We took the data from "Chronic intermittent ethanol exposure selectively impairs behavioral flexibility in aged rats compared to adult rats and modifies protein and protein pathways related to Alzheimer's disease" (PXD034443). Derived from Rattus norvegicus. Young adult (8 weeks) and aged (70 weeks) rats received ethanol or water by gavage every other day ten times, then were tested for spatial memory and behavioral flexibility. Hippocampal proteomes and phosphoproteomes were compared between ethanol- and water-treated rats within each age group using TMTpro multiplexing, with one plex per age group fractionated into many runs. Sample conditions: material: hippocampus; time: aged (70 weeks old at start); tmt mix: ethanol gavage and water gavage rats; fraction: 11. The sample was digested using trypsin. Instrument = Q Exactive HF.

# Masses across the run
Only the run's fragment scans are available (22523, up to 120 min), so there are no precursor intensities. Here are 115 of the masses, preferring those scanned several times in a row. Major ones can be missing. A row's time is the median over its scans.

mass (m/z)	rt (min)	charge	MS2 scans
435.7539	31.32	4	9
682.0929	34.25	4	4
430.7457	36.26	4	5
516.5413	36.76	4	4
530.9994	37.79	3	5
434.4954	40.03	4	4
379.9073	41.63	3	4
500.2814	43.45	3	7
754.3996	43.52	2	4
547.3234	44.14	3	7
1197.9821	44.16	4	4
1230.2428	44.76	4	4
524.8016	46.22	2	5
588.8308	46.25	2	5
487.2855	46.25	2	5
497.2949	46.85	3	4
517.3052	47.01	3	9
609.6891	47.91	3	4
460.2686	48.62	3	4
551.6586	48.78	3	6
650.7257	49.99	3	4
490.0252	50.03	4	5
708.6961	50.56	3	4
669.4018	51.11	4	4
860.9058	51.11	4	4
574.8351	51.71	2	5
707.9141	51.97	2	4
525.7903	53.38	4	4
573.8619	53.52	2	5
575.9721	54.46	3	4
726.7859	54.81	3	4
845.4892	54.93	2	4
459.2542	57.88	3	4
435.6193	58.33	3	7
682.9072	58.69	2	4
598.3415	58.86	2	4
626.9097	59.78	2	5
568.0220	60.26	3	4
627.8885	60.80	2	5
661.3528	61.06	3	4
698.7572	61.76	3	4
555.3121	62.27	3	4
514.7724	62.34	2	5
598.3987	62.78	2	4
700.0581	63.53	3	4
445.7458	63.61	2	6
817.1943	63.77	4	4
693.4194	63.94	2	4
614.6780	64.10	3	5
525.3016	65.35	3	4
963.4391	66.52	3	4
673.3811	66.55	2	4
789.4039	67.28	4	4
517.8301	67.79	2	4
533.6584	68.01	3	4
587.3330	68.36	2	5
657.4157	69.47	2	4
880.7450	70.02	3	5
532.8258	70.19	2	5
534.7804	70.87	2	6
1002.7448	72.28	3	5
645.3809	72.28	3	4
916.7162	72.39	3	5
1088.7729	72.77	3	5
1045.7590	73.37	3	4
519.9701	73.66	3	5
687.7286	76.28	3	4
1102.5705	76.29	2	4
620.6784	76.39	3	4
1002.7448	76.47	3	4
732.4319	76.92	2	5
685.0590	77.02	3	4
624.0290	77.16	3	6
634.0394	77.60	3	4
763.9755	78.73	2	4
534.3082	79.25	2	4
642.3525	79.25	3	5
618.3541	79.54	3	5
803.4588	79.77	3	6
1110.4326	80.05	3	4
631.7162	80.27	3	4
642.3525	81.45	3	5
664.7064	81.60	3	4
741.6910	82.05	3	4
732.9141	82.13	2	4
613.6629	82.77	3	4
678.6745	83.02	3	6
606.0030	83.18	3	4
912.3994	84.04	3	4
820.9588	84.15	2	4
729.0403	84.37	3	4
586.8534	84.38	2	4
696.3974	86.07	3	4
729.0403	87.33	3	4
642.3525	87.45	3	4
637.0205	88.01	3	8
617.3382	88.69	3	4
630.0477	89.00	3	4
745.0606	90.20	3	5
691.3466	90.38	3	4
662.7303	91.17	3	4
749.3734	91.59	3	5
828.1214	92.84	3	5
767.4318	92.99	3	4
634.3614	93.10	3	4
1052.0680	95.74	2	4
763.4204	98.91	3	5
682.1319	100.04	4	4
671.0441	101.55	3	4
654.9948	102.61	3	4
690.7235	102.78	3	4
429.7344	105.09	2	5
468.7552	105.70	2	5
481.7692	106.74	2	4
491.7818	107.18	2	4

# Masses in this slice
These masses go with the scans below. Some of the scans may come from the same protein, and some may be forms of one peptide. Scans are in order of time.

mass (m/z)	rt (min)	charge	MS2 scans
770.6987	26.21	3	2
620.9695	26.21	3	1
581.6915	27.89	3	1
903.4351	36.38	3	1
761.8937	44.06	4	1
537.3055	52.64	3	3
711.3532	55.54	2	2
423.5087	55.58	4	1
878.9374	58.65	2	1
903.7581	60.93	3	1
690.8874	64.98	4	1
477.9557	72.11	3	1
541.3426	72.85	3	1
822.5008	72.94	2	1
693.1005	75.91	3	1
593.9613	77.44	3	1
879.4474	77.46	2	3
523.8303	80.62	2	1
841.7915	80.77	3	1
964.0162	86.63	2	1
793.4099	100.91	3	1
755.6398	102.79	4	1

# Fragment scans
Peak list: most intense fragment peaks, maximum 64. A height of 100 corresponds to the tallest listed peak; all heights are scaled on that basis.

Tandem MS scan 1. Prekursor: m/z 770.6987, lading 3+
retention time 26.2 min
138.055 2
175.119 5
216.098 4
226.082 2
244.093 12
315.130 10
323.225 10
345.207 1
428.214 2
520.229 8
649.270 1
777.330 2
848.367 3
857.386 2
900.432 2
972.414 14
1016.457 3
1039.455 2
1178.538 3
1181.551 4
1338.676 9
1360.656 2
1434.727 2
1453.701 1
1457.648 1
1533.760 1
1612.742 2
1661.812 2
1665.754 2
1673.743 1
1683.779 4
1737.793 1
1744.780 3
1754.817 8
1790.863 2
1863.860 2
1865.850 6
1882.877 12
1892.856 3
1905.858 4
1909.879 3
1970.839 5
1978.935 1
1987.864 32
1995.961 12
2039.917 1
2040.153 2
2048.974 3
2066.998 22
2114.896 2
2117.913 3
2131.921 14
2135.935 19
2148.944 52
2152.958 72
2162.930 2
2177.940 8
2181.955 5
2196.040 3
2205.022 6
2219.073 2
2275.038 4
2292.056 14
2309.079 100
Identified fragments:
y1+ +R: 175.119
y4+ +GQC[Carbamidomethyl]: 520.229
y5+ +E: 649.270
y6+ +Q: 777.330
y7+ +A: 848.367
b12+: 1533.760
b13+ +Q: 1661.812
b14+ +E: 1790.863
y9-H2O+: 1016.457
Leading candidate: [TMTpro]-NEAIQAAHDSVAQEGQC[Carbamidomethyl]R plus a sodium ion in place of a proton (+21.982 Da), site not determined
How sure: 40%
Source protein: Ubiquitin carboxyl-terminal hydrolase isozyme L1 (Uchl1, Q00981), if the peptide is right

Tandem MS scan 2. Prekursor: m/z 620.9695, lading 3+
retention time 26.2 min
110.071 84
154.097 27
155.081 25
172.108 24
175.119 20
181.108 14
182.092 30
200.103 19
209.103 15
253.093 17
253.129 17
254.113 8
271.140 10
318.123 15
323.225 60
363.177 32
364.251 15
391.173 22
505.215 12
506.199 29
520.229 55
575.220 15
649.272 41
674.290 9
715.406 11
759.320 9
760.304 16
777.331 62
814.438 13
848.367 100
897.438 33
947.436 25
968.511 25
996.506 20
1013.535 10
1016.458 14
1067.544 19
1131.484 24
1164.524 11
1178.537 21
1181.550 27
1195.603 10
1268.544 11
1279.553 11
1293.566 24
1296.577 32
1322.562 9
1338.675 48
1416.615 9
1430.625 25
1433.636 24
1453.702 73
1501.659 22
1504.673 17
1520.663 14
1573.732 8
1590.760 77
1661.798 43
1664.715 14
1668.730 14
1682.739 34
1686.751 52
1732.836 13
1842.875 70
Identified fragments:
y1+ +R: 175.119
y4+ +GQC[Carbamidomethyl]: 520.229
y5+ +E: 649.272
y6+ +Q: 777.331
y7+ +A: 848.367
y8+ +V: 947.436
b7+: 1013.535
y2-NH3+: 318.123
y6-H2O+: 759.320
y6-NH3+: 760.304
y9-H2O+: 1016.458
y10-H2O+: 1131.484
y11-H2O+: 1268.544
b6-NH3+: 897.438
b7-NH3+: 996.506
b8-NH3+: 1067.544
b9-NH3+: 1195.603
imm. H: 110.071
Leading candidate: [TMTpro]-QAAHDSVAQEGQC[Carbamidomethyl]R
How sure: 90%
Source protein: Ubiquitin carboxyl-terminal hydrolase isozyme L1 (Uchl1, Q00981)

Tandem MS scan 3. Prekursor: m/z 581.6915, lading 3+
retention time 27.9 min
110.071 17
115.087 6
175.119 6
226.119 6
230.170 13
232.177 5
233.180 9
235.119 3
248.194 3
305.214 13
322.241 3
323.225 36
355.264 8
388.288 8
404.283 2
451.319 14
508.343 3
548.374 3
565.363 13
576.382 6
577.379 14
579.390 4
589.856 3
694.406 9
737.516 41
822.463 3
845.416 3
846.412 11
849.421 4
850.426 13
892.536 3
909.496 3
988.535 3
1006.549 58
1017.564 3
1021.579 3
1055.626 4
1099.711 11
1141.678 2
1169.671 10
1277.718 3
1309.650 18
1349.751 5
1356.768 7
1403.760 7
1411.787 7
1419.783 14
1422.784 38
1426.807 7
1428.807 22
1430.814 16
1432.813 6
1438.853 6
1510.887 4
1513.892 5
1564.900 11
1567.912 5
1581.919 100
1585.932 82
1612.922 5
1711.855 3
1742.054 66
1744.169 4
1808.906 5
Identified fragments:
y1+ +K[TMTpro]: 451.319
y2+ +G: 508.343
y3+ +G: 565.363
y4+ +E: 694.406
y5+ +Q: 822.463
y6+ +S: 909.496
y7+ +P: 1006.549
b1+ +[TMTpro]-K[TMTpro]: 737.516
b5++: 589.856
y7-H2O+: 988.535
whole tag: 305.214
Leading candidate: [TMTpro]-K[TMTpro]PSQEGGK[TMTpro]
How sure: 99%
Source protein: Nucleolar transcription factor 1 (Ubtf, P25977)

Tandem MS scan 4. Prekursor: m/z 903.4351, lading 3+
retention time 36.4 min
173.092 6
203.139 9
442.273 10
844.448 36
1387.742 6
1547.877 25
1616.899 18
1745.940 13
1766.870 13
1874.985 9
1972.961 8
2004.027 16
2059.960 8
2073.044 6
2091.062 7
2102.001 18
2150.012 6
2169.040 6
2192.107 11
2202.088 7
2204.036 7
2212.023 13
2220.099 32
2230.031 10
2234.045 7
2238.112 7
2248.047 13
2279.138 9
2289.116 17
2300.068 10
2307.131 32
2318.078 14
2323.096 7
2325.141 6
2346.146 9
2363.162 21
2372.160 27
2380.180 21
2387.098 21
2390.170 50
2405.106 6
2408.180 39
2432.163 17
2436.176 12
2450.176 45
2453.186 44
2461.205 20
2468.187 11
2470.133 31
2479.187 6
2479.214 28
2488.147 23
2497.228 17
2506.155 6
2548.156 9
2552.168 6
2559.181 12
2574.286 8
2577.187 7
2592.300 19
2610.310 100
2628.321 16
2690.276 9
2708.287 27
Identified fragments:
y2+ +AL: 203.139
b1+ +[TMTpro]-H: 442.273
b5+: 844.448
b8+ +K[TMTpro]RD: 1547.877
b11+ +S[Phospho]EE: 1972.961
b12+ +E: 2102.001
b14+ +SE: 2318.078
b15+ +S: 2405.106
b16+ +T: 2506.155
b17+ +A: 2577.187
y13-H3PO4+: 1766.870
y17-H3PO4+: 2169.040
b9-H3PO4+: 1616.899
b10-H3PO4+: 1745.940
b11-H3PO4+: 1874.985
b12-H3PO4+: 2004.027
b13-H3PO4+: 2091.062
b14-H3PO4+: 2220.099
b14-H2O+: 2300.068
b15-H3PO4+: 2307.131
b15-H2O+: 2387.098
b16-H3PO4+: 2408.180
b16-H2O+: 2488.147
b17-H3PO4+: 2479.214
b17-H2O+: 2559.181
precursor+: 2708.287
Leading candidate: [TMTpro]-HSVTDK[TMTpro]RDS[Phospho]EEESESTAL
How sure: 80%
Next best: [TMTpro]-HSVTDK[TMTpro]RDSEEES[Phospho]ESTAL, probability 10%; [TMTpro]-HSVTDK[TMTpro]RDSEEESES[Phospho]TAL, probability 5%
These differ only in where the modification sits.
Source protein: Rho GTPase-activating protein 44 (Arhgap44, F1LQX4)

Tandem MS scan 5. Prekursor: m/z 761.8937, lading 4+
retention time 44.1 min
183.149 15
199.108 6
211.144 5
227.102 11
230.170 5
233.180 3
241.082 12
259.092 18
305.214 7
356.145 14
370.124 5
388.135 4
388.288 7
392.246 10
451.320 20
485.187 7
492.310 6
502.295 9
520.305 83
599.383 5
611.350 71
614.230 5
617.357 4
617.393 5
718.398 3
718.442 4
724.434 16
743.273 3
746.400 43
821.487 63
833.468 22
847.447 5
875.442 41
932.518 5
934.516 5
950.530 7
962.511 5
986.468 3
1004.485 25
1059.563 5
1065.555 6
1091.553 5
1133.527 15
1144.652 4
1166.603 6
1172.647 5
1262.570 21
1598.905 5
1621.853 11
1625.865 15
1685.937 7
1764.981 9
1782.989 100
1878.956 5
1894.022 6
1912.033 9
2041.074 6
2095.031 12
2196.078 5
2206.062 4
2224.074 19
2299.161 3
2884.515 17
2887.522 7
Identified fragments:
y1+ +K[TMTpro]: 451.320
y2+ +C[Carbamidomethyl]: 611.350
y3+ +I: 724.434
y4+ +P: 821.487
y5+ +E: 950.530
y6+ +D: 1065.555
y7+ +T: 1166.603
y8+ +K[TMTpro]: 1598.905
y9+ +S: 1685.937
y10+ +P: 1782.989
y11+ +E: 1912.033
y12+ +E: 2041.074
y14+ +EE: 2299.161
b1+ +[TMTpro]-S: 392.246
b2+ +Q: 520.305
b3+ +P: 617.357
b4+ +E: 746.400
b5+ +E: 875.442
b6+ +E: 1004.485
b7+ +E: 1133.527
b8+ +E: 1262.570
b11+ +PSK[TMTpro]: 1878.956
b13+ +TD: 2095.031
b14+ +E: 2224.074
y5-H2O+: 932.518
y10-H2O+: 1764.981
y11-H2O+: 1894.022
b2-H2O+: 502.295
b6-H2O+: 986.468
b14-H2O+: 2206.062
a2+: 492.310
a5+: 847.447
a14+: 2196.078
int. PI-CO: 183.149
int. PE-CO: 199.108
int. PI: 211.144
int. PE: 227.102
int. EE-H2O: 241.082
int. EE: 259.092
int. PEE: 356.145
int. EEE-H2O: 370.124
int. EEE: 388.135
int. PEEE: 485.187
int. PSK[TMTpro]-H2O: 599.383
int. PEEEE: 614.230
int. PSK[TMTpro]: 617.393
int. PSK[TMTpro]T: 718.442
int. PEEEEE: 743.273
int. PSK[TMTpro]TD: 833.468
int. PSK[TMTpro]TDE: 962.511
whole tag: 305.214
Leading candidate: [TMTpro]-SQPEEEEEPSK[TMTpro]TDEPIC[Carbamidomethyl]K[TMTpro]
How sure: 99%
Source protein: Calcium-independent phospholipase A2-gamma (Pnpla8, D3ZRC4)

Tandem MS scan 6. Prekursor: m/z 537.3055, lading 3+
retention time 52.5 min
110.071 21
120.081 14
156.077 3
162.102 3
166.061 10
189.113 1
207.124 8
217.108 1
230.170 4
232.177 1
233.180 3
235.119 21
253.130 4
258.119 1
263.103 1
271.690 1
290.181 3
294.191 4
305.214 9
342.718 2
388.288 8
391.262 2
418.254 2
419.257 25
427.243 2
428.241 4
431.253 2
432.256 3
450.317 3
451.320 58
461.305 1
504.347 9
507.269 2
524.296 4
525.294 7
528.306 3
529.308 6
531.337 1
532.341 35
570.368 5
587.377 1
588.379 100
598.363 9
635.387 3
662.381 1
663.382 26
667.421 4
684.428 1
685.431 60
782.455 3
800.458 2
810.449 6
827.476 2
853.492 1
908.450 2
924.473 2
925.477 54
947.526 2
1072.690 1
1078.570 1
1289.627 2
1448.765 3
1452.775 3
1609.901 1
Identified fragments:
y1+ +K[TMTpro]: 451.320
y2+ +H: 588.379
y3+ +P: 685.431
y4+ +D: 800.458
y5+ +F: 947.526
y6+ +M: 1078.570
b1+ +[TMTpro]-N: 419.257
b2+ +I: 532.341
b3+ +M: 663.382
b4+ +F: 810.449
b5+ +D: 925.477
y2-H2O+: 570.368
y3-H2O+: 667.421
y4-H2O+: 782.455
b5-NH3+: 908.450
a1+: 391.262
a2+: 504.347
a3+: 635.387
precursor+: 1609.901
int. PH-CO: 207.124
int. PH: 235.119
int. FD: 263.103
imm. H: 110.071
imm. F: 120.081
whole tag: 305.214
Leading candidate: [TMTpro]-NIMFDPHK[TMTpro]
How sure: 99%
Source protein: Oxidation resistance protein 1 (Oxr1, Q4V8B0)

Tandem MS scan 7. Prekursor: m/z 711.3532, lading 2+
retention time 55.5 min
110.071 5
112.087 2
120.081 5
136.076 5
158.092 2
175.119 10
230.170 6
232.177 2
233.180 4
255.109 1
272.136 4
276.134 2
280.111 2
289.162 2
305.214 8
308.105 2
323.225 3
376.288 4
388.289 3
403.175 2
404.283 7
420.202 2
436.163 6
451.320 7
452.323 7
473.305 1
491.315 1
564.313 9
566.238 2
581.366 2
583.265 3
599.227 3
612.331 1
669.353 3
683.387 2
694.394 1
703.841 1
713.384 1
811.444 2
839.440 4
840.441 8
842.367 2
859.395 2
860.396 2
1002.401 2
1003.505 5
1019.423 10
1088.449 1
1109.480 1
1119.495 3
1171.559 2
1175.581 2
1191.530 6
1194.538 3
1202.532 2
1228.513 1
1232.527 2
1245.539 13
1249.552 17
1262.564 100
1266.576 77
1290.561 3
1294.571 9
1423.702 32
Identified fragments:
y1+ +R: 175.119
y2+ +N: 289.162
y3+ +M: 420.202
y4+ +Y: 583.265
b1+ +[TMTpro]-V: 404.283
b2+ +C[Carbamidomethyl]: 564.313
b4+ +FQ: 839.440
y1-NH3+: 158.092
y2-NH3+: 272.136
y3-NH3+: 403.175
y4-NH3+: 566.238
a1+: 376.288
a3+: 683.387
a4+: 811.444
imm. R-NH3: 112.087
imm. F: 120.081
imm. Y: 136.076
whole tag: 305.214
Leading candidate: [TMTpro]-VC[Carbamidomethyl]FQYMNR
How sure: 90%
Source protein: Protein-arginine deiminase type-2 (Padi2, P20717)

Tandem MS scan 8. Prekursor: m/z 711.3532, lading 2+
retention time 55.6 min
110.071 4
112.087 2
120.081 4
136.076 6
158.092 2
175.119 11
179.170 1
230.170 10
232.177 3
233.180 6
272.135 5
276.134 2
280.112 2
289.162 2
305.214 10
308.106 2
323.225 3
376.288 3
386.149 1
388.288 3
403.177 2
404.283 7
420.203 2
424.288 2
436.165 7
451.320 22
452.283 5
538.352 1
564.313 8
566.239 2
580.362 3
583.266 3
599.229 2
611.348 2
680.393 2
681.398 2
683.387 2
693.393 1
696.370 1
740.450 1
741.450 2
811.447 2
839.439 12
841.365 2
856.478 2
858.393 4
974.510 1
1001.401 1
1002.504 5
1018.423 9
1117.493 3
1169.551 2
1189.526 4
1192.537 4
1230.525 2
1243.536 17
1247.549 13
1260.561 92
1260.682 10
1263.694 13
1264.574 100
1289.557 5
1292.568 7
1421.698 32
The same precursor as scan 7 and at about the same time. Recurring here: scan 7's b1+, b2+, b4+, y1+, y2+, y3+ and y4+.
Identified fragments:
y1+ +R: 175.119
y2+ +N: 289.162
y3+ +M: 420.203
y4+ +Y: 583.266
y6+ +FQ: 858.393
y7+ +C[Carbamidomethyl]: 1018.423
b1+ +[TMTpro]-V: 404.283
b2+ +C[Carbamidomethyl]: 564.313
b4+ +FQ: 839.439
b5+ +Y: 1002.504
y1-NH3+: 158.092
y2-NH3+: 272.135
y3-NH3+: 403.177
y4-NH3+: 566.239
y6-NH3+: 841.365
y7-NH3+: 1001.401
a1+: 376.288
a3+: 683.387
a4+: 811.447
a5+: 974.510
precursor+: 1421.698
imm. R-NH3: 112.087
imm. F: 120.081
imm. Y: 136.076
whole tag: 305.214
Leading candidate: [TMTpro]-VC[Carbamidomethyl]FQYMNR
How sure: 99%
Source protein: Protein-arginine deiminase type-2 (Padi2, P20717)

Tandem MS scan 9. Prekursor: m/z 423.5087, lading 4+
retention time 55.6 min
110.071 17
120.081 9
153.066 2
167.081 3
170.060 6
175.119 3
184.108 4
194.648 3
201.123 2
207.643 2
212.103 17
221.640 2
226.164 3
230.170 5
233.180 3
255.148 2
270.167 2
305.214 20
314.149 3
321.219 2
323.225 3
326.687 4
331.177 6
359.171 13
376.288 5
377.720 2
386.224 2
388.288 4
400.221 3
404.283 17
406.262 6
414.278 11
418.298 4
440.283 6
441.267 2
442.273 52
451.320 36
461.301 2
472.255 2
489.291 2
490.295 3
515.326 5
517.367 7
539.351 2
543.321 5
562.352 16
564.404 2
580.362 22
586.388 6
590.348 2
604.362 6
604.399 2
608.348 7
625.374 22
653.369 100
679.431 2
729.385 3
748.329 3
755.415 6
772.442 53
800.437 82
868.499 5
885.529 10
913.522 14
Identified fragments:
y1+ +K[TMTpro]: 451.320
y1++: 226.164
y2+ +E: 580.362
y3+ +V: 679.431
y8++: 625.374
b1+ +[TMTpro]-H: 442.273
b1++: 221.640
b2++ +P: 270.167
b3+ +N: 653.369
b4+ +F: 800.437
b5+ +L: 913.522
y2-H2O+: 562.352
a1+: 414.278
a4+: 772.442
a5+: 885.529
int. PN-CO: 184.108
int. PN: 212.103
int. PNF: 359.171
int. PNFL: 472.255
imm. H: 110.071
imm. F: 120.081
whole tag: 305.214
Leading candidate: [TMTpro]-HPNFLVVEK[TMTpro]
How sure: 99%
Source protein: V-type proton ATPase subunit F (Atp6v1f, P50408)

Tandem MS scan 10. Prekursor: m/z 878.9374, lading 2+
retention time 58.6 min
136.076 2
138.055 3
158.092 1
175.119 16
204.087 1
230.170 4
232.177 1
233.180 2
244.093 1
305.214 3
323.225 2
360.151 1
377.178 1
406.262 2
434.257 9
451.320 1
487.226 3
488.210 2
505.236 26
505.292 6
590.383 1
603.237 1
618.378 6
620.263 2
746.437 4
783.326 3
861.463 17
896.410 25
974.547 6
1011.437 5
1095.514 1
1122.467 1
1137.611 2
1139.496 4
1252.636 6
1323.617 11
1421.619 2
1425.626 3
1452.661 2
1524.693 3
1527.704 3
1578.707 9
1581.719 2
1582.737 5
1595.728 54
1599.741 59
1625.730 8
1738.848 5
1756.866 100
Identified fragments:
y1+ +R: 175.119
y3+ +SD: 377.178
y4+ +Q: 505.236
y5+ +D: 620.263
y6+ +Y: 783.326
y7+ +I: 896.410
y8+ +N[Deamidated]: 1011.437
y9+ +Q: 1139.496
y11+ +AL: 1323.617
b1+ +[TMTpro]-E: 434.257
b2+ +A: 505.292
b3+ +L: 618.378
b4+ +Q: 746.437
b5+ +N[Deamidated]: 861.463
b6+ +I: 974.547
b7+ +Y: 1137.611
b8+ +D: 1252.636
y1-NH3+: 158.092
y3-NH3+: 360.151
y4-H2O+: 487.226
y4-NH3+: 488.210
y5-NH3+: 603.237
y9-NH3+: 1122.467
a1+: 406.262
a3+: 590.383
precursor+: 1756.866
imm. Y: 136.076
whole tag: 305.214
Leading candidate: [TMTpro]-EALQN[Deamidated]IYDQSDR
How sure: 99%
Source protein: Dihydropyrimidinase-related protein 2 (Dpysl2, A0A8I6ANE0)

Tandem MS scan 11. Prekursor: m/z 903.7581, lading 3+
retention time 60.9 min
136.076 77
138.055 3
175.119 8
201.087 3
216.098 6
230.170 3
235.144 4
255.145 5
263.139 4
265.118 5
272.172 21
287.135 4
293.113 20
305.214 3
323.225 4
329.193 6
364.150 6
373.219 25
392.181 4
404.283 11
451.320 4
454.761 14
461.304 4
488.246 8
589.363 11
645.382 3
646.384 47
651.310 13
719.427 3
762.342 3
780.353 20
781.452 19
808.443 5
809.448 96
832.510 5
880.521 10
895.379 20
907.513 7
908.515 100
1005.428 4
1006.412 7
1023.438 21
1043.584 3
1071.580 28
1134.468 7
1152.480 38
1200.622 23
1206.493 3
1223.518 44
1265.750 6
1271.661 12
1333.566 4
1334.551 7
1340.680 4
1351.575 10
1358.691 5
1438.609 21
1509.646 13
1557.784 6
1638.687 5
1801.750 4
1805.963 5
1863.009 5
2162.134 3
Identified fragments:
y1+ +R: 175.119
y2+ +P: 272.172
y3+ +T: 373.219
y4+ +D: 488.246
y5+ +Y: 651.310
y6+ +E: 780.353
y7+ +D: 895.379
y8+ +Q: 1023.438
y9+ +E: 1152.480
y10+ +A: 1223.518
y11+ +Q: 1351.575
y12+ +S: 1438.609
y13+ +A: 1509.646
y14+ +E: 1638.687
y15+ +Y: 1801.750
b1+ +[TMTpro]-V: 404.283
b2+ +G: 461.304
b3+ +Q: 589.363
b4+ +G: 646.384
b5+ +Y: 809.448
b6+ +V: 908.515
b7+ +Y: 1071.580
b8+ +E: 1200.622
b9+ +A: 1271.661
b10+ +S: 1358.691
b12+ +QA: 1557.784
y2-NH3+: 255.145
y6-H2O+: 762.342
y8-H2O+: 1005.428
y8-NH3+: 1006.412
y9-H2O+: 1134.468
y10-NH3+: 1206.493
y11-H2O+: 1333.566
y11-NH3+: 1334.551
b10-H2O+: 1340.680
a5+: 781.452
a6+: 880.521
a7+: 1043.584
int. EA: 201.087
int. SQ: 216.098
int. YV-CO: 235.144
int. YV: 263.139
int. YE-CO: 265.118
int. ASQ: 287.135
int. YE: 293.113
int. YEA: 364.150
int. VYE: 392.181
imm. Y: 136.076
whole tag: 305.214
Leading candidate: [TMTpro]-VGQGYVYEASQAEQDEYDTPR
How sure: 99%
Source protein: Breast cancer anti-estrogen resistance protein 1 (Bcar1, Q63767)

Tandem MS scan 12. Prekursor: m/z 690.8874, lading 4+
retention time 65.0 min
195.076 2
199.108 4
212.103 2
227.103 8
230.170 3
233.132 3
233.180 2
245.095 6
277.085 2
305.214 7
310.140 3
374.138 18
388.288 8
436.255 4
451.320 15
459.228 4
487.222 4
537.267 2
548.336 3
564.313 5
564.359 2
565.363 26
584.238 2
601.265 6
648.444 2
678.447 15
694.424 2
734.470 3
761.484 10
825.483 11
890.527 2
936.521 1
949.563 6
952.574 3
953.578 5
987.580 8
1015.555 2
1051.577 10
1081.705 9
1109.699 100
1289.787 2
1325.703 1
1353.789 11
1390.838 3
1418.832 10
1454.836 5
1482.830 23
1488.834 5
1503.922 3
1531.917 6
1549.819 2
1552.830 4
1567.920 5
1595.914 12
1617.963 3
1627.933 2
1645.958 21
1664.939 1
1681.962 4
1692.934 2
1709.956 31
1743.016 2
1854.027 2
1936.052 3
Identified fragments:
y1+ +K[TMTpro]: 451.320
y2+ +N: 565.363
y3+ +L: 678.447
y4+ +M[Oxidation]: 825.483
y6+ +PE: 1051.577
b1+ +[TMTpro]-M: 436.255
b2+ +Q: 564.313
b4+ +LK[TMTpro]: 1109.699
b6+ +PM[Oxidation]: 1353.789
b7+ +E: 1482.830
b8+ +I: 1595.914
b9+ +N: 1709.956
b11+ +PE: 1936.052
y2-NH3+: 548.336
y4-CH4SO+: 761.484
y5-CH4SO+: 890.527
y5-H2O+: 936.521
y6-CH4SO+: 987.580
b6-CH4SO+: 1289.787
b7-CH4SO+: 1418.832
b8-CH4SO+: 1531.917
b9-CH4SO+: 1645.958
b9-NH3+: 1692.934
b10-CH4SO+: 1743.016
a4+: 1081.705
a7+: 1454.836
a8+: 1567.920
a9+: 1681.962
int. PE-CO: 199.108
int. NP: 212.103
int. PE: 227.103
int. PM[Oxidation]: 245.095
int. M[Oxidation]E: 277.085
int. PM[Oxidation]E: 374.138
int. PM[Oxidation]EI: 487.222
int. PM[Oxidation]EIN: 601.265
whole tag: 305.214
Leading candidate: [TMTpro]-MQLK[TMTpro]PM[Oxidation]EINPEM[Oxidation]LNK[TMTpro]
How sure: 99%
Source protein: Ubiquitin carboxyl-terminal hydrolase isozyme L1 (Uchl1, Q00981)

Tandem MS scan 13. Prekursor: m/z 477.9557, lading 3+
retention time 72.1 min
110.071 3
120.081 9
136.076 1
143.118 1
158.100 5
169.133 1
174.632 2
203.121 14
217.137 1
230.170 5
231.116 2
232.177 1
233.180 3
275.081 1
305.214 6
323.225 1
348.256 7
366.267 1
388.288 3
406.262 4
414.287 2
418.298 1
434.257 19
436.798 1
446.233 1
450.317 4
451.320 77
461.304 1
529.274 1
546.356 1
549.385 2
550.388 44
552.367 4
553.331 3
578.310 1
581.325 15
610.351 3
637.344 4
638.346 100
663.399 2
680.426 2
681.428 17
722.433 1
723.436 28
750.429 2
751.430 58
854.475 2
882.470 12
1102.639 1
Identified fragments:
y1+ +K[TMTpro]: 451.320
y2+ +V: 550.388
y3+ +M: 681.428
b1+ +[TMTpro]-E: 434.257
b2+ +F: 581.325
b3+ +G: 638.346
b4+ +I: 751.430
b5+ +M: 882.470
a1+: 406.262
a2+: 553.331
a3+: 610.351
a4+: 723.436
a5+: 854.475
int. MV-CO: 203.121
int. MV: 231.116
imm. F: 120.081
whole tag: 305.214
Leading candidate: [TMTpro]-EFGIMVK[TMTpro]
How sure: 99%
Source protein: Protein argonaute-2 (Ago2, Q9QZ81)

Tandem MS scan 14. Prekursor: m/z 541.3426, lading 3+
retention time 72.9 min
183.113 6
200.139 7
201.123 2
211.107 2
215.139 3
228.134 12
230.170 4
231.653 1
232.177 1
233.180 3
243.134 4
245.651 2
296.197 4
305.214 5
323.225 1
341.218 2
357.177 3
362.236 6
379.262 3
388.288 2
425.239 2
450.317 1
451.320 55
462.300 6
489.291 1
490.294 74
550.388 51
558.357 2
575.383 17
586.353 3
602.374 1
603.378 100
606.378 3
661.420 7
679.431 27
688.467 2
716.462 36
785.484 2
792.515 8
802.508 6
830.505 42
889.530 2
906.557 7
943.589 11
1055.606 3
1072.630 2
Identified fragments:
y1+ +K[TMTpro]: 451.320
y2+ +V: 550.388
y3+ +E: 679.431
y4+ +L: 792.515
y5+ +N: 906.557
b1+ +[TMTpro]-G: 362.236
b2+ +Q: 490.294
b3+ +I: 603.378
b4+ +L: 716.462
b5+ +N: 830.505
b6+ +L: 943.589
b7+ +E: 1072.630
y3-H2O+: 661.420
y5-NH3+: 889.530
y7-NH3++: 558.357
b3-NH3+: 586.353
b7-NH3+: 1055.606
a2+: 462.300
a3+: 575.383
a4+: 688.467
a5+: 802.508
int. LN-CO: 200.139
int. LE-CO: 215.139
int. LN: 228.134
int. LE: 243.134
int. ILN: 341.218
int. NLE: 357.177
whole tag: 305.214
Leading candidate: [TMTpro]-GQILNLEVK[TMTpro]
How sure: 99%
Source protein: ATP synthase peripheral stalk subunit OSCP, mitochondrial (Atp5po, Q06647)

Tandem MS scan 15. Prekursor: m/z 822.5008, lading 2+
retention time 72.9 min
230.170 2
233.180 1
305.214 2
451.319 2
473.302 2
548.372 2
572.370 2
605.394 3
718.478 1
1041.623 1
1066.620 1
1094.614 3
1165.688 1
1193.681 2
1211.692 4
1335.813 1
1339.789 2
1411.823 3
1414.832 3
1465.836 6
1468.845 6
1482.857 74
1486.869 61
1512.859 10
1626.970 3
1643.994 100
Identified fragments:
y1+ +K[TMTpro]: 451.319
y6+: 1041.623
b7+: 1094.614
b8+ +V: 1193.681
a7+: 1066.620
a8+: 1165.688
precursor+: 1643.994
whole tag: 305.214
Leading candidate: [TMTpro]-GQILNLEVK[TMTpro] and a sodium ion in place of a proton (+21.982 Da), position not fixed by the fragments
How sure: 40%
Next best: [TMTpro]-QMFVQRVK[TMTpro], probability 5%
Different peptides fit this precursor.
Source protein: ATP synthase peripheral stalk subunit OSCP, mitochondrial (Atp5po, Q06647), if the peptide is right

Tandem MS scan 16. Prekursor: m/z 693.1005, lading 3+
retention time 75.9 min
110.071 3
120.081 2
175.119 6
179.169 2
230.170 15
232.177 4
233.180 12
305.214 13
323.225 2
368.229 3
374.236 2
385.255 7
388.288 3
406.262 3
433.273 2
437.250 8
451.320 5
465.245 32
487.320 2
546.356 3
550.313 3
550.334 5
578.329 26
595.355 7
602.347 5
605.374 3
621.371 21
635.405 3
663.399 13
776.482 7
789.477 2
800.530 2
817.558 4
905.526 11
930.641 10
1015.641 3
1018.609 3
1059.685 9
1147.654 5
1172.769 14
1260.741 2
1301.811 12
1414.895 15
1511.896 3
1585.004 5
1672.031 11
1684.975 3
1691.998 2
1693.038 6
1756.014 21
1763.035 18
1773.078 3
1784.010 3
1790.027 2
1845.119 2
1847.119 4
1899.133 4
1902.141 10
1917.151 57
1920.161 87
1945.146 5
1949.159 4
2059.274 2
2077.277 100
Identified fragments:
y1+ +R: 175.119
y3+ +PL: 385.255
y4+ +K[TMTpro]: 817.558
y5+ +I: 930.641
y6+ +E: 1059.685
y7+ +I: 1172.769
y8+ +E: 1301.811
y9+ +I: 1414.895
y11+ +GI: 1585.004
y12+ +S: 1672.031
b1+ +[TMTpro]-T: 406.262
b3+ +SG: 550.313
b4+ +I: 663.399
b5+ +I: 776.482
b6+ +E: 905.526
b7+ +I: 1018.609
b8+ +E: 1147.654
b9+ +I: 1260.741
b10+ +K[TMTpro]: 1693.038
y3-NH3+: 368.229
y4-NH3+: 800.530
b11-NH3+: 1773.078
a4+: 635.405
precursor+: 2077.277
whole tag: 305.214
Leading candidate: [TMTpro]-TSGIIEIEIK[TMTpro]PLR
How sure: 99%
Source protein: Metal transporter CNNM2 (Cnnm2, Q5U2P1)

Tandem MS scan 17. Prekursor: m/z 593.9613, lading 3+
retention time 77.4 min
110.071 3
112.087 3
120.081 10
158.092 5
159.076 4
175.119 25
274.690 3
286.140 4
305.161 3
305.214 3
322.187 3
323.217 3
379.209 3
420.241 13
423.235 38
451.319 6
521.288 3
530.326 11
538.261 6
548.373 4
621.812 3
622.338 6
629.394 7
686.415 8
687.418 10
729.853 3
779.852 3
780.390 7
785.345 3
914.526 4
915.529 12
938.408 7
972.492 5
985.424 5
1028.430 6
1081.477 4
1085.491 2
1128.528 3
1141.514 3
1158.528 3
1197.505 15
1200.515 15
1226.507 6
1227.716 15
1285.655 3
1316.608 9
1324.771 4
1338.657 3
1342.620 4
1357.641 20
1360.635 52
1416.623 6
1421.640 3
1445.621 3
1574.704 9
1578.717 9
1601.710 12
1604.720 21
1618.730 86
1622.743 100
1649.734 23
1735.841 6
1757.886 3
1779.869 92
Identified fragments:
y1+ +R: 175.119
y2+ +F: 322.187
y3+ +T: 423.235
y4+ +D: 538.261
y6+ +IE: 780.390
y11+: 1360.635
b1+ +[TMTpro]-D: 420.241
b2+ +T: 521.288
b3+ +T: 622.338
b9+: 1357.641
y1-NH3+: 158.092
y2-NH3+: 305.161
y8-NH3+: 1028.430
y9-NH3+: 1141.514
y11-H2O+: 1342.620
precursor+: 1779.869
imm. R-NH3: 112.087
imm. F: 120.081
whole tag: 305.214
Leading candidate: [TMTpro]-DTTINEIEDTFR with a sodium ion in place of a proton (+21.982 Da); the site is not settled
How sure: 90%
Source protein: V-type proton ATPase subunit F (Atp6v1f, P50408)

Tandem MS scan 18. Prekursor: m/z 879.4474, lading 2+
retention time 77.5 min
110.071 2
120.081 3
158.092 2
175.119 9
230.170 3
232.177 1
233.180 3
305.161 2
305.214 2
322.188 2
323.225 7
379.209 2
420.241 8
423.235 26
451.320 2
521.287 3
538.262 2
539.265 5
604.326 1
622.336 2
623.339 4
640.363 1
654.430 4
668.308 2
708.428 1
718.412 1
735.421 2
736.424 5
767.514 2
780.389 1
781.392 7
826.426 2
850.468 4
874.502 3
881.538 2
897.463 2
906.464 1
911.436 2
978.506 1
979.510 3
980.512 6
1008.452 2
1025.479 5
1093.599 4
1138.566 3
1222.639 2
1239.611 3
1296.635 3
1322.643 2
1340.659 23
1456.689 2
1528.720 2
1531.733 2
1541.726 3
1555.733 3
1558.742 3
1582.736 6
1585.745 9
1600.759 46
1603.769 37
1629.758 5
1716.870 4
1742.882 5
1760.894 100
Relative to scan 17, the neutral mass is about 21.98 Da lighter. Recurring here: that scan's b1+, b2+, b3+, y1+, y2+, y3+, y4+ and y6+.
Identified fragments:
y1+ +R: 175.119
y2+ +F: 322.188
y3+ +T: 423.235
y4+ +D: 538.262
y6+ +IE: 780.389
b1+ +[TMTpro]-D: 420.241
b2+ +T: 521.287
b3+ +T: 622.336
b4+ +I: 735.421
b6+ +NE: 978.506
y1-NH3+: 158.092
y2-NH3+: 305.161
b3-H2O+: 604.326
imm. F: 120.081
whole tag: 305.214
Leading candidate: [TMTpro]-DTTINEIEDTFR
How sure: 99%
Source protein: V-type proton ATPase subunit F (Atp6v1f, P50408)

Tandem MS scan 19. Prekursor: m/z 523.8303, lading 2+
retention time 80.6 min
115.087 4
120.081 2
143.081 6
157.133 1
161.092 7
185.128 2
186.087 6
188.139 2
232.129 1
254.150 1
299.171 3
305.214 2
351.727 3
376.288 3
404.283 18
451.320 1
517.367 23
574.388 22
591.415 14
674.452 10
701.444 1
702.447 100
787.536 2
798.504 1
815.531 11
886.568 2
Identified fragments:
y2+ +AA: 161.092
y3+ +A: 232.129
b1+ +[TMTpro]-V: 404.283
b2+ +L: 517.367
b3+ +G: 574.388
b4+ +Q: 702.447
b5+ +L: 815.531
b6+ +A: 886.568
y2-H2O+: 143.081
b5-NH3+: 798.504
a1+: 376.288
a4+: 674.452
a5+: 787.536
int. LA-CO: 157.133
int. LA: 185.128
int. GQ: 186.087
int. LGQ: 299.171
whole tag: 305.214
Leading candidate: [TMTpro]-VLGQLAAA
How sure: 99%
Source protein: Breast cancer anti-estrogen resistance protein 1 (Bcar1, Q63767)

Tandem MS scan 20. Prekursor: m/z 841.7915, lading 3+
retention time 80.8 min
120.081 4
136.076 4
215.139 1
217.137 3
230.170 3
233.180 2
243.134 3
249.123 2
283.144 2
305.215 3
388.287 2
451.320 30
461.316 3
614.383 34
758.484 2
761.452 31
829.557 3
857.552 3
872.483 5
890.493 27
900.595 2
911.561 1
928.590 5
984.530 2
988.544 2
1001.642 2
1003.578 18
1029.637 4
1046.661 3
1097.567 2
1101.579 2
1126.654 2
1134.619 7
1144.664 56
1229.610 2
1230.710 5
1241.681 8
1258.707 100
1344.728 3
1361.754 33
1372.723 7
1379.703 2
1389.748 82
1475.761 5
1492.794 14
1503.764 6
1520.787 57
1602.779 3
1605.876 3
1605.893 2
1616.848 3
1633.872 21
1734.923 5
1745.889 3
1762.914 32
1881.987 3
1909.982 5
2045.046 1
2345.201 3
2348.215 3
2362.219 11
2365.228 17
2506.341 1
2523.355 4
Identified fragments:
y1+ +K[TMTpro]: 451.320
y2+ +Y: 614.383
y3+ +F: 761.452
y4+ +E: 890.493
y5+ +L: 1003.578
y6+ +M: 1134.619
y8+ +NM: 1379.703
b1+ +[TMTpro]-R: 461.316
b4+ +PLS: 758.484
b5+ +V: 857.552
b6+ +A: 928.590
b7+ +T: 1029.637
b8+ +D: 1144.664
b9+ +N: 1258.707
b10+ +M: 1389.748
b11+ +M: 1520.787
b12+ +L: 1633.872
b13+ +E: 1762.914
b14+ +F: 1909.982
y4-H2O+: 872.483
y15-H2O+: 2045.046
b6-NH3+: 911.561
b8-H2O+: 1126.654
b9-NH3+: 1241.681
b10-NH3+: 1372.723
b11-NH3+: 1503.764
b12-NH3+: 1616.848
b13-NH3+: 1745.889
a5+: 829.557
a6+: 900.595
a7+: 1001.642
a9+: 1230.710
a10+: 1361.754
a11+: 1492.794
a12+: 1605.876
a13+: 1734.923
a14+: 1881.987
precursor+: 2523.355
int. LE-CO: 215.139
int. LE: 243.134
imm. F: 120.081
imm. Y: 136.076
whole tag: 305.215
Leading candidate: [TMTpro]-RPLSVATDNMMLEFYK[TMTpro]
How sure: 99%
Source protein: Rho GTPase-activating protein 44 (Arhgap44, F1LQX4)

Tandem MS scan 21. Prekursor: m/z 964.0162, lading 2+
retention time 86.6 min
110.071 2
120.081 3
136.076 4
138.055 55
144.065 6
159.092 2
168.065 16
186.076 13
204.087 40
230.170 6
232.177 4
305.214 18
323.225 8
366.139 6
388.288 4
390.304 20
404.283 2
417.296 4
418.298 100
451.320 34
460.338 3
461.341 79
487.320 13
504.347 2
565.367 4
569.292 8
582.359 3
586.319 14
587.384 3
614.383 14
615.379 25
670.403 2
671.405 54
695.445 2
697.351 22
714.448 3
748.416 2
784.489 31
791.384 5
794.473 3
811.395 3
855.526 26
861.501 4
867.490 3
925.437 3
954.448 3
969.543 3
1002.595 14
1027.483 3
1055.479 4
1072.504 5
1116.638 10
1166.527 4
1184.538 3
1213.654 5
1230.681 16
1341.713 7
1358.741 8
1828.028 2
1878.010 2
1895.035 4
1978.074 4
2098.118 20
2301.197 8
Identified fragments:
y1+ +K[TMTpro]: 451.320
y2+ +Y: 614.383
y3+ +G: 671.405
y4+ +L: 784.489
y5+ +A: 855.526
y6+ +F: 1002.595
y7+ +N: 1116.638
y8+ +N: 1230.681
y9+ +Q: 1358.741
b1+ +[TMTpro]-L: 418.298
b2+ +C[Trioxidation]: 569.292
b3+ +Q: 697.351
b4+ +N: 811.395
b5+ +N: 925.437
b6+ +F: 1072.504
y8-NH3+: 1213.654
y9-NH3+: 1341.713
b6-NH3+: 1055.479
a1+: 390.304
imm. F: 120.081
imm. Y: 136.076
whole tag: 305.214
Leading candidate: [TMTpro]-LC[Trioxidation]QNNFALGYK[TMTpro]
How sure: 90%
Source protein: Non-selective voltage-gated ion channel VDAC3 (Vdac3, Q9R1Z0)

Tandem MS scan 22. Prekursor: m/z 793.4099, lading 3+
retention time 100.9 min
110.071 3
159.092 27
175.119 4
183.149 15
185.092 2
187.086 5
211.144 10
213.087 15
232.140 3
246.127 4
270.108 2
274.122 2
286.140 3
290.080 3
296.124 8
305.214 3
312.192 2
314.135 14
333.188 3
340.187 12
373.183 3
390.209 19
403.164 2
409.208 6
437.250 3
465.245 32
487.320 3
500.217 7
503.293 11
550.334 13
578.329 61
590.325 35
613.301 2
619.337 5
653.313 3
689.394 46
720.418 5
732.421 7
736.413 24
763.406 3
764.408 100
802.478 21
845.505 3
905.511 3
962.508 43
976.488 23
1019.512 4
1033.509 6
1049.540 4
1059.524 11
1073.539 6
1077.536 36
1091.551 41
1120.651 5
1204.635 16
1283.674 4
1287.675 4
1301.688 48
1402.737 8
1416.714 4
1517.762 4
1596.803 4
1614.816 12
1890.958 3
Identified fragments:
y1+ +R: 175.119
y2+ +G: 232.140
y3+ +T: 333.188
y4+ +G: 390.209
y5+ +L: 503.293
y6+ +S: 590.325
y7+ +V: 689.394
y8+ +I: 802.478
y9+ +C[Carbamidomethyl]: 962.508
y10+ +E: 1091.551
y11+ +L: 1204.635
y12+ +P: 1301.688
y13+ +T: 1402.737
y14+ +D: 1517.762
y15+ +P: 1614.816
b1+ +[TMTpro]-C[Carbamidomethyl]: 465.245
b2+ +I: 578.329
b3+ +W: 764.408
b5+ +PD: 976.488
b6+ +T: 1077.536
b8+ +PL: 1287.675
b9+ +E: 1416.714
y4-NH3+: 373.183
y10-H2O+: 1073.539
y12-H2O+: 1283.674
y15-H2O+: 1596.803
b6-H2O+: 1059.524
a1+: 437.250
a2+: 550.334
a3+: 736.413
a6+: 1049.540
int. PL-CO: 183.149
int. PD-CO: 185.092
int. PL: 211.144
int. PD: 213.087
int. C[Carbamidomethyl]I-CO: 246.127
int. C[Carbamidomethyl]I: 274.122
int. EC[Carbamidomethyl]: 290.080
int. PDT-H2O: 296.124
int. TPL: 312.192
int. PDT: 314.135
int. PLE: 340.187
int. LEC[Carbamidomethyl]: 403.164
int. WPDT: 500.217
int. PLEC[Carbamidomethyl]I: 613.301
int. PDTPLE: 653.313
imm. W: 159.092
whole tag: 305.214
Leading candidate: [TMTpro]-C[Carbamidomethyl]IWPDTPLEC[Carbamidomethyl]IVSLGTGR
How sure: 99%
Source protein: Calcium-independent phospholipase A2-gamma (Pnpla8, D3ZRC4)

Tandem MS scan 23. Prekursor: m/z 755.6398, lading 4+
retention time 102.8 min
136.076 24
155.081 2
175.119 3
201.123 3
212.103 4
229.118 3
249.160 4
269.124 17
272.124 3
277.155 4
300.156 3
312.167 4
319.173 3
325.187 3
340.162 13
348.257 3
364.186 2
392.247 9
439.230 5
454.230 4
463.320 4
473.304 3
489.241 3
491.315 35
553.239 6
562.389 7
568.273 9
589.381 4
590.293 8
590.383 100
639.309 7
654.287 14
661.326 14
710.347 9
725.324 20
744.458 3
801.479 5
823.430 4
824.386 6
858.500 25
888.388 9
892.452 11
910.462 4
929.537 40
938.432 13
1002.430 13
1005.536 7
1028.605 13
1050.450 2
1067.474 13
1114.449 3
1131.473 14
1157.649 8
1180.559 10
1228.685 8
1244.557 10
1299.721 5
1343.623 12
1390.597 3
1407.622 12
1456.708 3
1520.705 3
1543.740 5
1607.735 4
Identified fragments:
y1+ +R: 175.119
y3+ +GS: 319.173
y5+ +SM[Oxidation]: 553.239
y6+ +T: 654.287
y7+ +A: 725.324
y8+ +Y: 888.388
y9+ +N: 1002.430
y10+ +E: 1131.473
y11+ +L: 1244.557
y12+ +Y: 1407.622
y13+ +I: 1520.705
y14+ +S: 1607.735
b1+ +[TMTpro]-S: 392.247
b2+ +V: 491.315
b3+ +V: 590.383
b5+ +PG: 744.458
b6+ +G: 801.479
b7+ +G: 858.500
b8+ +A: 929.537
b9+ +V: 1028.605
b10+ +E: 1157.649
b11+ +A: 1228.685
b12+ +A: 1299.721
y5-CH4SO+: 489.241
y6-CH4SO+: 590.293
y7-CH4SO+: 661.326
y8-CH4SO+: 824.386
y9-CH4SO+: 938.432
y10-CH4SO+: 1067.474
y10-NH3+: 1114.449
y11-CH4SO+: 1180.559
y12-CH4SO+: 1343.623
y12-NH3+: 1390.597
y13-CH4SO+: 1456.708
y14-CH4SO+: 1543.740
b2-H2O+: 473.304
a2+: 463.320
a3+: 562.389
int. PG: 155.081
int. LS: 201.123
int. PGG: 212.103
int. VE: 229.118
int. IY-CO: 249.160
int. PGGG: 269.124
int. EAA: 272.124
int. IY: 277.155
int. AVE: 300.156
int. PGGGA: 340.162
int. SIY: 364.186
int. PGGGAV: 439.230
imm. Y: 136.076
Leading candidate: [TMTpro]-SVVPGGGAVEAALSIYLENYATSM[Oxidation]GSR
How sure: 99%
Source protein: T-complex protein 1 subunit alpha (Tcp1, P28480)

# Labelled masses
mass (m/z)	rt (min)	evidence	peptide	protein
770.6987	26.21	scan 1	[TMTpro]-NEAIQAAHDSVAQEGQC[Carbamidomethyl]R plus a sodium ion in place of a proton (+21.982 Da), site not determined (only a guess)	Uchl1, if the peptide is right
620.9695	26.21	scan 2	[TMTpro]-QAAHDSVAQEGQC[Carbamidomethyl]R	Uchl1
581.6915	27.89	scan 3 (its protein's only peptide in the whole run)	[TMTpro]-K[TMTpro]PSQEGGK[TMTpro]	Ubtf (rests on one peptide)
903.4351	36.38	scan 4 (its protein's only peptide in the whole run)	[TMTpro]-HSVTDK[TMTpro]RDS[Phospho]EEESESTAL (site uncertain)	Arhgap44 (rests on one peptide)
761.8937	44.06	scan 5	[TMTpro]-SQPEEEEEPSK[TMTpro]TDEPIC[Carbamidomethyl]K[TMTpro]	Pnpla8
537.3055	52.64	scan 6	[TMTpro]-NIMFDPHK[TMTpro]	Oxr1
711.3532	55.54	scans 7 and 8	[TMTpro]-VC[Carbamidomethyl]FQYMNR	Padi2
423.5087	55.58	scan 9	[TMTpro]-HPNFLVVEK[TMTpro]	Atp6v1f
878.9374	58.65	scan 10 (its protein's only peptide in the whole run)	[TMTpro]-EALQN[Deamidated]IYDQSDR	Dpysl2 (rests on one peptide)
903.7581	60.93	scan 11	[TMTpro]-VGQGYVYEASQAEQDEYDTPR	Bcar1
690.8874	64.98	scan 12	[TMTpro]-MQLK[TMTpro]PM[Oxidation]EINPEM[Oxidation]LNK[TMTpro]	Uchl1
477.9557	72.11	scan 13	[TMTpro]-EFGIMVK[TMTpro]	Ago2
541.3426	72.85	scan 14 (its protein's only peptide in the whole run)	[TMTpro]-GQILNLEVK[TMTpro]	Atp5po (rests on one peptide)
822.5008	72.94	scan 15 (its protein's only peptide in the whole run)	[TMTpro]-GQILNLEVK[TMTpro] with a sodium ion in place of a proton (+21.982 Da) (unlocalised) (only a guess)	Atp5po, if the peptide is right (rests on one peptide)
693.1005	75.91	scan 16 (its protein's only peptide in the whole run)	[TMTpro]-TSGIIEIEIK[TMTpro]PLR	Cnnm2 (rests on one peptide)
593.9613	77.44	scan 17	[TMTpro]-DTTINEIEDTFR, carrying a sodium ion in place of a proton (+21.982 Da) at an undetermined site	Atp6v1f
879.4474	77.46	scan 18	[TMTpro]-DTTINEIEDTFR	Atp6v1f
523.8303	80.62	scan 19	[TMTpro]-VLGQLAAA	Bcar1
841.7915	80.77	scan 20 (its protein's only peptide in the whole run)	[TMTpro]-RPLSVATDNMMLEFYK[TMTpro]	Arhgap44 (rests on one peptide)
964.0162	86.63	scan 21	[TMTpro]-LC[Trioxidation]QNNFALGYK[TMTpro]	Vdac3
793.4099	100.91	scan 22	[TMTpro]-C[Carbamidomethyl]IWPDTPLEC[Carbamidomethyl]IVSLGTGR	Pnpla8
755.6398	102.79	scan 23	[TMTpro]-SVVPGGGAVEAALSIYLENYATSM[Oxidation]GSR	Tcp1

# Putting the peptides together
- Scans 2 and 12: 2 peptides of Ubiquitin carboxyl-terminal hydrolase isozyme L1 (Uchl1, Q00981). These scans cover residues 1-15 and 140-153 of its 223 residues. Scan 1 may belong here too.
- Scans 4 and 20: 2 peptides of Rho GTPase-activating protein 44 (Arhgap44, F1LQX4). These scans cover residues 490-505 and 797-814 of its 814 residues.
- Scans 5 and 22: 2 peptides of Calcium-independent phospholipase A2-gamma (Pnpla8, D3ZRC4). These scans cover residues 313-330 and 639-656 of its 776 residues.
- Scans 9, 17 and 18: 2 peptides of V-type proton ATPase subunit F (Atp6v1f, P50408). These scans cover residues 33-53 of its 119 residues.
- Scans 11 and 19: 2 peptides of Breast cancer anti-estrogen resistance protein 1 (Bcar1, Q63767). These scans cover residues 316-336 and 961-968 of its 968 residues.